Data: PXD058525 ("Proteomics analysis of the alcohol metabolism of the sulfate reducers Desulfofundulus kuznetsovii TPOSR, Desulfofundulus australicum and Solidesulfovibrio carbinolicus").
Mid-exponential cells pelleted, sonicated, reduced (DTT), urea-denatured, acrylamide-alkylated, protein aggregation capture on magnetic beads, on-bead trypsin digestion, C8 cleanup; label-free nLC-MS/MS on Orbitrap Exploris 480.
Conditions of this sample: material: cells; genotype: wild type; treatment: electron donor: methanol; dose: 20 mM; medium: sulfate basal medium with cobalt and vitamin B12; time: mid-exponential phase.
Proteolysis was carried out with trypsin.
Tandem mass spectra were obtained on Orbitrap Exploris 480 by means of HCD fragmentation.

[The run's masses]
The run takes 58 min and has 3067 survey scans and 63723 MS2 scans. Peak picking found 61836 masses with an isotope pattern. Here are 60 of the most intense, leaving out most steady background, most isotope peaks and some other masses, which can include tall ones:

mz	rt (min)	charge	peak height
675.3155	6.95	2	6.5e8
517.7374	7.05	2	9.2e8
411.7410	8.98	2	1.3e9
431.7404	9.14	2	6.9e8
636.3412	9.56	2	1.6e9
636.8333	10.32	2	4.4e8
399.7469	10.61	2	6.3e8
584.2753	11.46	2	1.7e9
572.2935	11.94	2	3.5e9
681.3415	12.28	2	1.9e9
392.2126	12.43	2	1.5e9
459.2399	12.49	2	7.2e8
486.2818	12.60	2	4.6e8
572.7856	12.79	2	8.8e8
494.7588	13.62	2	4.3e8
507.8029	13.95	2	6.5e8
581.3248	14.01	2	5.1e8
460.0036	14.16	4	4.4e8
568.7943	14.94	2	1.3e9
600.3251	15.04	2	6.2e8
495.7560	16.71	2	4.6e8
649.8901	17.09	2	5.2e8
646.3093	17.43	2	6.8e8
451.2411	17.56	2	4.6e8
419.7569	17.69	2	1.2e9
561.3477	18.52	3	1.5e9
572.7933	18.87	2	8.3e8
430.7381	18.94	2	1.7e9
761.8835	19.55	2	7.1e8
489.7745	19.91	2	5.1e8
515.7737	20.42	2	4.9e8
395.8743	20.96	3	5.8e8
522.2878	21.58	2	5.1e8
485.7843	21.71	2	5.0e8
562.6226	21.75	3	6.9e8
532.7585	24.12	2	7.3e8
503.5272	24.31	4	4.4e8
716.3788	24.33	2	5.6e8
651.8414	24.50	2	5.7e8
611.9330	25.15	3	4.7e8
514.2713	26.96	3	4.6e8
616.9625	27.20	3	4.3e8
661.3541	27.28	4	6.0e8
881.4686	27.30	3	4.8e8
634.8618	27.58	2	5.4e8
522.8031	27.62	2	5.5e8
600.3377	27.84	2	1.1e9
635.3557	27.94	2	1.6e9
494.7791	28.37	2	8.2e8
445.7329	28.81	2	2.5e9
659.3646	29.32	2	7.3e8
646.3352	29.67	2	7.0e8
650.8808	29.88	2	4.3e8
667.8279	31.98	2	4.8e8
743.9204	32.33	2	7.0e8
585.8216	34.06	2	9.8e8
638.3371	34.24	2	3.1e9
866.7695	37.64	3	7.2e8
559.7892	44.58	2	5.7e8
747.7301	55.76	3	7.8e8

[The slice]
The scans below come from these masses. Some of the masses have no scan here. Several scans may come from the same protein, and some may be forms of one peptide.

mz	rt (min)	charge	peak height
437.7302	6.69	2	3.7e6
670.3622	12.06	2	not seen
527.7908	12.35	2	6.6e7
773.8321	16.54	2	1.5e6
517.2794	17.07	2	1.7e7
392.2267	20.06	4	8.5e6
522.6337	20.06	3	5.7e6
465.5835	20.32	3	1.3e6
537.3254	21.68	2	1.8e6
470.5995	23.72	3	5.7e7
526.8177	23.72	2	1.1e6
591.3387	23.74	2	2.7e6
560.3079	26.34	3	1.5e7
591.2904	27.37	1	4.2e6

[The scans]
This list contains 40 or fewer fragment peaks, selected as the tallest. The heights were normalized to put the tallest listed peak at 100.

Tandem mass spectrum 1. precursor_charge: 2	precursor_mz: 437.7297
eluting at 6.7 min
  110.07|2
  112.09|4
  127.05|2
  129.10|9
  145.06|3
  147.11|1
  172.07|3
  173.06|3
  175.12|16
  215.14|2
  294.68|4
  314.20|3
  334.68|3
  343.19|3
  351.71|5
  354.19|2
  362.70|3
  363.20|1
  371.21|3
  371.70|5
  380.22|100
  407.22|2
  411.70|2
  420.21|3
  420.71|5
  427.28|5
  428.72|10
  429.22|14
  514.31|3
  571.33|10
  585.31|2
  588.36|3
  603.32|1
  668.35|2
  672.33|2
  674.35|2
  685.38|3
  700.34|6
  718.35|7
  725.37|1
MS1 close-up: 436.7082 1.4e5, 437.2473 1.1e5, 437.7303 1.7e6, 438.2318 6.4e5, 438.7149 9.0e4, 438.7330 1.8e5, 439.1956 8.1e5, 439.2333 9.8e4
Assigned peaks: 175.12 (y1) | 588.36 (y5) | 294.68 (y5++) | 351.71 (y6++) | 380.22 (y7++) | 173.06 (b2) | 700.34 (b7) | 314.20 (y2-NH3) | 427.28 (y3-NH3) | 514.31 (y4-NH3) | 571.33 (y5-NH3) | 685.38 (y6-NH3) | 343.19 (y6-NH3++) | 371.21 (y7-H2O++) | 371.70 (y7-NH3++) | 145.06 (a2) | 428.72 (precursor-H2O++) | 429.22 (precursor-NH3++) | 172.07 (int. GN) | 112.09 (imm R-NH3)
Rank 1: DGNGSIRR
Confidence in the match: almost certain, 99%

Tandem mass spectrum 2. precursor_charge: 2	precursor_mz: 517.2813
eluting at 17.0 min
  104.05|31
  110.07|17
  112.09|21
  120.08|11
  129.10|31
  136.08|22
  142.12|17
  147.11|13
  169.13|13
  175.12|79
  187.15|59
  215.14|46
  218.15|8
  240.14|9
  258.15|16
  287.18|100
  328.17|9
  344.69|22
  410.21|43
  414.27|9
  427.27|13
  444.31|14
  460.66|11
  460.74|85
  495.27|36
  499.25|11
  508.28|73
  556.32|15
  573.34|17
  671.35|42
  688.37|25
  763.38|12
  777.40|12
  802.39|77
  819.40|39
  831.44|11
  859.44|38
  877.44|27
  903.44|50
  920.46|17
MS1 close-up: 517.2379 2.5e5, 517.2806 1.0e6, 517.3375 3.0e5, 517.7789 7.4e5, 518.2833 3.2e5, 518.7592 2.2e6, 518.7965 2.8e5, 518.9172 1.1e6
Assigned peaks: 175.12 (y1) | 444.31 (y3) | 573.34 (y4) | 287.18 (y4++) | 688.37 (y5) | 344.69 (y5++) | 819.40 (y6) | 410.21 (y6++) | 920.46 (y7) | 460.74 (y7++) | 215.14 (b2) | 859.44 (b7) | 427.27 (y3-NH3) | 556.32 (y4-NH3) | 671.35 (y5-NH3) | 802.39 (y6-NH3) | 903.44 (y7-NH3) | 328.17 (b3-H2O) | 187.15 (a2) | 831.44 (a7) | 508.28 (precursor-H2O++) | 104.05 (imm M) | 112.09 (imm R-NH3)
Rank 1: LTMDEIRR
Confidence in the match: almost certain, 99%

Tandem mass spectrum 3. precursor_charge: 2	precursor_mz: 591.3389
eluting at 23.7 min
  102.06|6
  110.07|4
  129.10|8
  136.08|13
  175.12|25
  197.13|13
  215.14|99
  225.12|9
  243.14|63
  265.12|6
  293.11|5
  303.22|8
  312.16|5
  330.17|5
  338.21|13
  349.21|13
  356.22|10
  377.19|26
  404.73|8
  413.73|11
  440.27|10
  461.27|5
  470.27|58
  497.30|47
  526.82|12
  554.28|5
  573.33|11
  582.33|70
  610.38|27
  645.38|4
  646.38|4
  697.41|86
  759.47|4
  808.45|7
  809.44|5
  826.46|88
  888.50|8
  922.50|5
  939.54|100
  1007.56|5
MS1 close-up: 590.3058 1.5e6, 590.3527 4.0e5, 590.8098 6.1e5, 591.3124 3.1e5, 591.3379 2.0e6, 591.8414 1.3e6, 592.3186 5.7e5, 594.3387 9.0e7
Assigned peaks: 175.12 (y1) | 303.22 (y2) | 440.27 (y3) | 497.30 (y4) | 610.38 (y5) | 697.41 (y6) | 349.21 (y6++) | 826.46 (y7) | 413.73 (y7++) | 939.54 (y8) | 470.27 (y8++) | 526.82 (y9++) | 243.14 (b2) | 356.22 (b3) | 1007.56 (b9) | 808.45 (y7-H2O) | 404.73 (y7-H2O++) | 461.27 (y8-H2O++) | 225.12 (b2-H2O) | 338.21 (b3-H2O) | 554.28 (b5-H2O) | 102.06 (a1) | 215.14 (a2) | 582.33 (precursor-H2O++) | 312.16 (int. LES-H2O) | 330.17 (int. LES) | 110.07 (imm H)
Rank 1: EILESLGHKR
Confidence in the match: almost certain, 99%

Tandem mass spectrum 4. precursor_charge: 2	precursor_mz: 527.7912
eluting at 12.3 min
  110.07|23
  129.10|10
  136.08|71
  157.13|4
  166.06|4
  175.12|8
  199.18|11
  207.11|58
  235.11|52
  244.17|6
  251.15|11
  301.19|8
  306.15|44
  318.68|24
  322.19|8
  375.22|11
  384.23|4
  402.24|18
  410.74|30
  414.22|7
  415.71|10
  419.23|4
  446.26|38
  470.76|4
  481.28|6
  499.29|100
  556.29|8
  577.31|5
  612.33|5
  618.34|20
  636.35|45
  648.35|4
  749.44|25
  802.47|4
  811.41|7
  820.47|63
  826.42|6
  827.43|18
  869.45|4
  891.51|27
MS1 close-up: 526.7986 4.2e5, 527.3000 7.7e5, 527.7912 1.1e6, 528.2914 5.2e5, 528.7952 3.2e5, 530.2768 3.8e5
Assigned peaks: 244.17 (y2) | 301.19 (y3) | 402.24 (y4) | 499.29 (y5) | 636.35 (y6) | 318.68 (y6++) | 749.44 (y7) | 375.22 (y7++) | 820.47 (y8) | 410.74 (y8++) | 891.51 (y9) | 446.26 (y9++) | 235.11 (b2) | 306.15 (b3) | 419.23 (b4) | 556.29 (b5) | 811.41 (b8) | 129.10 (y1-H2O) | 384.23 (y4-H2O) | 481.28 (y5-H2O) | 618.34 (y6-H2O) | 207.11 (a2) | 251.15 (int. LH) | 322.19 (int. ALH) | 110.07 (imm H) | 136.08 (imm Y)
Rank 1: YAALHPTGPK
Confidence in the match: almost certain, 99%

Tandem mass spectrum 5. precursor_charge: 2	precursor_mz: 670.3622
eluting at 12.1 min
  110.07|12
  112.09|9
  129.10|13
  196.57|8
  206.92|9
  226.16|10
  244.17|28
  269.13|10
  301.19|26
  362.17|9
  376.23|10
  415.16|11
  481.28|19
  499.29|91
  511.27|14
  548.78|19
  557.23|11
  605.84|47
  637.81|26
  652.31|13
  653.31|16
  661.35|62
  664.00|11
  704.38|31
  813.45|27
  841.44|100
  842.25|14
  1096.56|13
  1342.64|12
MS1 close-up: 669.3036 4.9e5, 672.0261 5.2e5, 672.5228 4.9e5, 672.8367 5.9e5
Compared with scan 4, this peptide measures about 285.14 Da heavier. Shared peaks include scan 4's y2, y3 and y5. Shifted by that mass: scan 4's b4 to 704.38 (b6 here), b5 to 841.44 (b7 here), b8 to 1096.56 (b10 here).
Assigned peaks: 244.17 (y2) | 301.19 (y3) | 499.29 (y5) | 605.84 (y11++) | 704.38 (b6) | 841.44 (b7) | 1096.56 (b10) | 548.78 (b10++) | 129.10 (y1-H2O) | 226.16 (y2-H2O) | 481.28 (y5-H2O) | 269.13 (b2-NH3) | 511.27 (b9-H2O++) | 813.45 (a7) | 661.35 (precursor-H2O++) | 110.07 (imm H) | 112.09 (imm R-NH3)
Rank 1: ERYAALHPTGPK
Confidence in the match: highly likely, 90%

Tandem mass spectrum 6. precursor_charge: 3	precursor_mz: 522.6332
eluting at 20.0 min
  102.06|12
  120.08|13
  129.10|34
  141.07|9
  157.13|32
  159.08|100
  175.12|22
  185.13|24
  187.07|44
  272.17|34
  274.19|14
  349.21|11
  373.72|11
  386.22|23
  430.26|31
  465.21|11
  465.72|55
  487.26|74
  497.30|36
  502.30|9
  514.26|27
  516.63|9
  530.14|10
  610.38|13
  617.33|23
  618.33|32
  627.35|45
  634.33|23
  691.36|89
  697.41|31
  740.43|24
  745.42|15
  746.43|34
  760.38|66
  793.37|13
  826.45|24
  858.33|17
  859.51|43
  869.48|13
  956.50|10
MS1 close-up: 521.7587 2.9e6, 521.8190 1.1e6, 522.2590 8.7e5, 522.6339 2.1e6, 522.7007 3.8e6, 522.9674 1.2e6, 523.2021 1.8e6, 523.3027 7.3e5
Relative to scan 3, the neutral mass is about 384.21 Da heavier. The peaks in common include scan 3's y1, y4, y5, y6, y6++ and y7. Moved by the same mass: scan 3's b2 to 627.35 (b5 here), b3 to 740.43 (b6 here).
Assigned peaks: 175.12 (y1) | 497.30 (y4) | 610.38 (y5) | 697.41 (y6) | 349.21 (y6++) | 826.45 (y7) | 514.26 (b4) | 627.35 (b5) | 740.43 (b6) | 869.48 (b7) | 956.50 (b8) | 516.63 (precursor-H2O+++) | 102.06 (imm E)
Rank 1: REVEILESLGHKR
Confidence in the match: almost certain, 99%

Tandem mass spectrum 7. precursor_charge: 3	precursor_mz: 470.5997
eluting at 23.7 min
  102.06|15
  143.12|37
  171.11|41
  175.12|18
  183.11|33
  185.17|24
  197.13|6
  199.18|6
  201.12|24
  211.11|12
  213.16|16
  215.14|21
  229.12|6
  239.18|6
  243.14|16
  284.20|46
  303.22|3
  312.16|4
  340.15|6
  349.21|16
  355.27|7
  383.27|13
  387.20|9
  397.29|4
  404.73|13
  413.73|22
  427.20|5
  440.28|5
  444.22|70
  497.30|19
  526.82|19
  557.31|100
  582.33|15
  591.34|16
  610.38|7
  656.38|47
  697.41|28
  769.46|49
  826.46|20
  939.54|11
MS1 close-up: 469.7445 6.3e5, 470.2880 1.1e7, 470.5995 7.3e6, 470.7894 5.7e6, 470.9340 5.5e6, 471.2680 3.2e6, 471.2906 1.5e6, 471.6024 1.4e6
Relative to scan 6, this peptide measures about 156.10 Da lighter. Recurring here: that scan's y1, y4, y5, y6, y6++ and y7.
Assigned peaks: 175.12 (y1) | 303.22 (y2) | 440.28 (y3) | 497.30 (y4) | 610.38 (y5) | 697.41 (y6) | 349.21 (y6++) | 826.46 (y7) | 413.73 (y7++) | 939.54 (y8) | 526.82 (y9++) | 591.34 (y10++) | 229.12 (b2) | 404.73 (y7-H2O++) | 582.33 (y10-H2O++) | 211.11 (b2-H2O) | 340.15 (b3-H2O) | 102.06 (a1) | 201.12 (a2)
Rank 1: EVEILESLGHKR
Confidence in the match: almost certain, 99%
Probable second peptide in the scan: AVLVLGPDR (2+, m/z 470.29): 171.11 (b2) | 284.20 (b3) | 383.27 (b4) | 387.20 (y3) | 444.22 (y4) | 557.31 (y5) | 656.38 (y6) | 769.46 (y7)

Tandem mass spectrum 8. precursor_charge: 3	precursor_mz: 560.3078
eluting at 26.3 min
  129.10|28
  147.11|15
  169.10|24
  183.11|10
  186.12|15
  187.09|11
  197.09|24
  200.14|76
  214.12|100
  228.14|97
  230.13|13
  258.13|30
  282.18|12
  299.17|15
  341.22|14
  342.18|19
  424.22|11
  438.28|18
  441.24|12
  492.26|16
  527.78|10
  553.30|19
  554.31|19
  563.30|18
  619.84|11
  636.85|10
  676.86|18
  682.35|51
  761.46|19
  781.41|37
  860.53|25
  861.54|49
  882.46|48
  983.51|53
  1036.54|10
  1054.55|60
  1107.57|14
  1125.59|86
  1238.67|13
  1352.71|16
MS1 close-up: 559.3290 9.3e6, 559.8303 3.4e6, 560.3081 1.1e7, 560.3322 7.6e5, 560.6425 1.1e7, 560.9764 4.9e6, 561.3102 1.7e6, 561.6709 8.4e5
Assigned peaks: 147.11 (y1) | 438.28 (y3) | 553.30 (y4) | 682.35 (y5) | 781.41 (y6) | 882.46 (y7) | 983.51 (y8) | 492.26 (y8++) | 1054.55 (y9) | 527.78 (y9++) | 1125.59 (y10) | 563.30 (y10++) | 1238.67 (y11) | 619.84 (y11++) | 1352.71 (y12) | 676.86 (y12++) | 214.12 (b2) | 441.24 (b4) | 129.10 (y1-H2O) | 1036.54 (y9-H2O) | 1107.57 (y10-H2O) | 197.09 (b2-NH3) | 424.22 (b4-NH3) | 186.12 (a2) | 554.31 (precursor-H2O+++) | 200.14 (int. NI-CO) | 228.14 (int. NI) | 299.17 (int. NIA) | 341.22 (int. INI) | 342.18 (int. NIN)
Rank 1: VNINIAATTVEDYKK
Confidence in the match: almost certain, 99%

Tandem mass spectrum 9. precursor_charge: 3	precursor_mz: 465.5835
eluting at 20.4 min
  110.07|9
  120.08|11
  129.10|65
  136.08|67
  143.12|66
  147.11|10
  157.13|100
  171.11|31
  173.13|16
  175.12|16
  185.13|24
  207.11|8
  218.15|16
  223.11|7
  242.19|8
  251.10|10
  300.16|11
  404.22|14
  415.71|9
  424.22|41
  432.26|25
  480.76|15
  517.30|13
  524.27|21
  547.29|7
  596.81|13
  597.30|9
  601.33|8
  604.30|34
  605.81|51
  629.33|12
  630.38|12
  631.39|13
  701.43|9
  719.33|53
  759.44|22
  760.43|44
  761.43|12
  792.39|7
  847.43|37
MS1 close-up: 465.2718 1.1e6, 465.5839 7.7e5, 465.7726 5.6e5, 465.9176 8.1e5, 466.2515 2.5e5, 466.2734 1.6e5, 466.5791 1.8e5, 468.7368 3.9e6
Assigned peaks: 175.12 (y1) | 432.26 (y4) | 547.29 (y5) | 604.30 (y6) | 719.33 (y7) | 847.43 (y8) | 424.22 (y8++) | 480.76 (y9++) | 524.27 (y10++) | 605.81 (y11++) | 185.13 (b2) | 415.71 (y8-NH3++) | 596.81 (y11-H2O++) | 597.30 (y11-NH3++) | 157.13 (a2) | 223.11 (int. YS-CO) | 242.19 (int. IK) | 251.10 (int. YS) | 136.08 (imm Y)
Rank 1: AIYSIKDGN[+0.9840]GSIR
Confidence in the match: almost certain, 98%

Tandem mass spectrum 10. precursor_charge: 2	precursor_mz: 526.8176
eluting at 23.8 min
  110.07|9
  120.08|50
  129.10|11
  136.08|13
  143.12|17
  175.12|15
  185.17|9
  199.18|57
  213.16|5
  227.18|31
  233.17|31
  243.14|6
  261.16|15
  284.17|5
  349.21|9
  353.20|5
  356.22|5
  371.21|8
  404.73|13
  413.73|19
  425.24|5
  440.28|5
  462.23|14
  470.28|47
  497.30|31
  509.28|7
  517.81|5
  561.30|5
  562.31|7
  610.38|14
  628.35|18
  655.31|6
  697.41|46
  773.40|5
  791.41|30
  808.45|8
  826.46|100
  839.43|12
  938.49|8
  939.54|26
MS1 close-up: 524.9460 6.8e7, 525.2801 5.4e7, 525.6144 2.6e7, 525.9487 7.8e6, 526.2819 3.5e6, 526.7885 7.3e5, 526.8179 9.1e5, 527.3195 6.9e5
Compared with scan 3, the neutral mass is about 129.04 Da lighter. The two peak together, so the shorter may have broken off the longer in the ion source. Recurring here: that scan's y4, y5, y6, y6++, y7, y7++, y8 and y8++. Moved by the same mass: that scan's b3 to 227.18 (b2 here).
Assigned peaks: 175.12 (y1) | 440.28 (y3) | 497.30 (y4) | 610.38 (y5) | 697.41 (y6) | 349.21 (y6++) | 826.46 (y7) | 413.73 (y7++) | 939.54 (y8) | 470.28 (y8++) | 227.18 (b2) | 356.22 (b3) | 808.45 (y7-H2O) | 404.73 (y7-H2O++) | 425.24 (b4-H2O) | 199.18 (a2) | 517.81 (precursor-H2O++) | 243.14 (int. LE) | 110.07 (imm H)
Rank 1: ILESLGHKR
Confidence in the match: almost certain, 99%

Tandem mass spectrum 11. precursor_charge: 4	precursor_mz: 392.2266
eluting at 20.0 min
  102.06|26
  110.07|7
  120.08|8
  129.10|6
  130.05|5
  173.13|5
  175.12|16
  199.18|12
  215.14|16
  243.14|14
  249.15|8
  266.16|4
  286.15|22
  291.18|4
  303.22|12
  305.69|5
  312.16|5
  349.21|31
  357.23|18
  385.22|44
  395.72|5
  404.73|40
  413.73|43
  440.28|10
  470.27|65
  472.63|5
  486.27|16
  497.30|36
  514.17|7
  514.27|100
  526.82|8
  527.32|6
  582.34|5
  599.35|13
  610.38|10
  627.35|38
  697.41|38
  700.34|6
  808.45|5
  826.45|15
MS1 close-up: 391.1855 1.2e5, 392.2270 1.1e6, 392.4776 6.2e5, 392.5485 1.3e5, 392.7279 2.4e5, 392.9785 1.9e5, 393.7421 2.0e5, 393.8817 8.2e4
Same neutral mass as scan 6, in a different charge state and at about the same time. The peaks in common include that scan's b4, b5, y1, y4, y5, y6, y6++ and y7.
Assigned peaks: 175.12 (y1) | 303.22 (y2) | 440.28 (y3) | 497.30 (y4) | 249.15 (y4++) | 610.38 (y5) | 305.69 (y5++) | 697.41 (y6) | 349.21 (y6++) | 826.45 (y7) | 413.73 (y7++) | 470.27 (y8++) | 526.82 (y9++) | 286.15 (b2) | 385.22 (b3) | 514.27 (b4) | 627.35 (b5) | 808.45 (y7-H2O) | 404.73 (y7-H2O++) | 582.34 (y10-H2O++) | 357.23 (a3) | 486.27 (a4) | 215.14 (int. EI-CO) | 243.14 (int. EI) | 266.16 (int. HK) | 102.06 (imm E) | 110.07 (imm H)
Rank 1: REVEILESLGHKR
Confidence in the match: almost certain, 99%

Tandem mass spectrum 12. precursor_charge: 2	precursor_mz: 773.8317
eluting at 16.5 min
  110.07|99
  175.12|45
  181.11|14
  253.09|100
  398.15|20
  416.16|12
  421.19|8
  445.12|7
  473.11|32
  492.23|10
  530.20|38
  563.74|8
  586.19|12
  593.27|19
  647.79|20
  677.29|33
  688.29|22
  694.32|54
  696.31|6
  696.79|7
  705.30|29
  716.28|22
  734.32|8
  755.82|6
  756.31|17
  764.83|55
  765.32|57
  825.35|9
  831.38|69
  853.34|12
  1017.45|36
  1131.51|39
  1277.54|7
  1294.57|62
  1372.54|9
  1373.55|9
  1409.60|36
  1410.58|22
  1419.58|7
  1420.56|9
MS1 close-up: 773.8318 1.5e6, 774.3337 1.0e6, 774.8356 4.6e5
Assigned peaks: 175.12 (y1) | 421.19 (y3) | 492.23 (y4) | 593.27 (y5) | 694.32 (y6) | 831.38 (y7) | 1017.45 (y8) | 1131.51 (y9) | 1294.57 (y10) | 647.79 (y10++) | 1409.60 (y11) | 705.30 (y11++) | 253.09 (b2) | 416.16 (b3) | 530.20 (b4) | 716.28 (b5) | 853.34 (b6) | 563.74 (b9++) | 1372.54 (b11) | 677.29 (y6-NH3) | 1277.54 (y10-NH3) | 696.79 (y11-NH3++) | 398.15 (b3-H2O) | 688.29 (a5) | 825.35 (a6) | 764.83 (precursor-H2O++) | 765.32 (precursor-NH3++) | 110.07 (imm H) | 1373.55 (b11 M+1)
Rank 1: HDYNWHTTAMDR
Confidence in the match: almost certain, 99%

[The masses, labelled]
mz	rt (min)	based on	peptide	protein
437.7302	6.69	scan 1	DGNGSIRR	[FeFe] hydrogenase H-cluster radical SAM maturase HydG (A0A4P6HZ97)
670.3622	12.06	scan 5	ERYAALHPTGPK	[FeFe] hydrogenase H-cluster radical SAM maturase HydG (A0A4P6HZ97)
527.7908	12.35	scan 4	YAALHPTGPK	[FeFe] hydrogenase H-cluster radical SAM maturase HydG (A0A4P6HZ97)
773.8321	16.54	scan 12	HDYNWHTTAMDR	[FeFe] hydrogenase H-cluster radical SAM maturase HydG (A0A4P6HZ97)
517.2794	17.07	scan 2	LTMDEIRR	[FeFe] hydrogenase H-cluster radical SAM maturase HydG (A0A4P6HZ97)
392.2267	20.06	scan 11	REVEILESLGHKR	[FeFe] hydrogenase H-cluster radical SAM maturase HydG (A0A4P6HZ97)
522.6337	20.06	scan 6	REVEILESLGHKR	[FeFe] hydrogenase H-cluster radical SAM maturase HydG (A0A4P6HZ97)
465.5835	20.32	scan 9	AIYSIKDGN[+0.9840]GSIR	[FeFe] hydrogenase H-cluster radical SAM maturase HydG (A0A4P6HZ97)
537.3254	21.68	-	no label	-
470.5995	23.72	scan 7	EVEILESLGHKR	[FeFe] hydrogenase H-cluster radical SAM maturase HydG (A0A4P6HZ97)
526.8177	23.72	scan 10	ILESLGHKR	[FeFe] hydrogenase H-cluster radical SAM maturase HydG (A0A4P6HZ97)
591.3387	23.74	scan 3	EILESLGHKR	[FeFe] hydrogenase H-cluster radical SAM maturase HydG (A0A4P6HZ97)
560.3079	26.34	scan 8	VNINIAATTVEDYKK	[FeFe] hydrogenase H-cluster radical SAM maturase HydG (A0A4P6HZ97)
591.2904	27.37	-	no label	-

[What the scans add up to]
- Scans 1, 2, 3, 4, 5, 6, 7, 8, 9, 10, 11 and 12: 11 peptides of [FeFe] hydrogenase H-cluster radical SAM maturase HydG (C3Y92_05405, A0A4P6HZ97, Solidesulfovibrio carbinolicus). These scans cover residues 117-136, 159-187 and 206-229 of its 478 residues.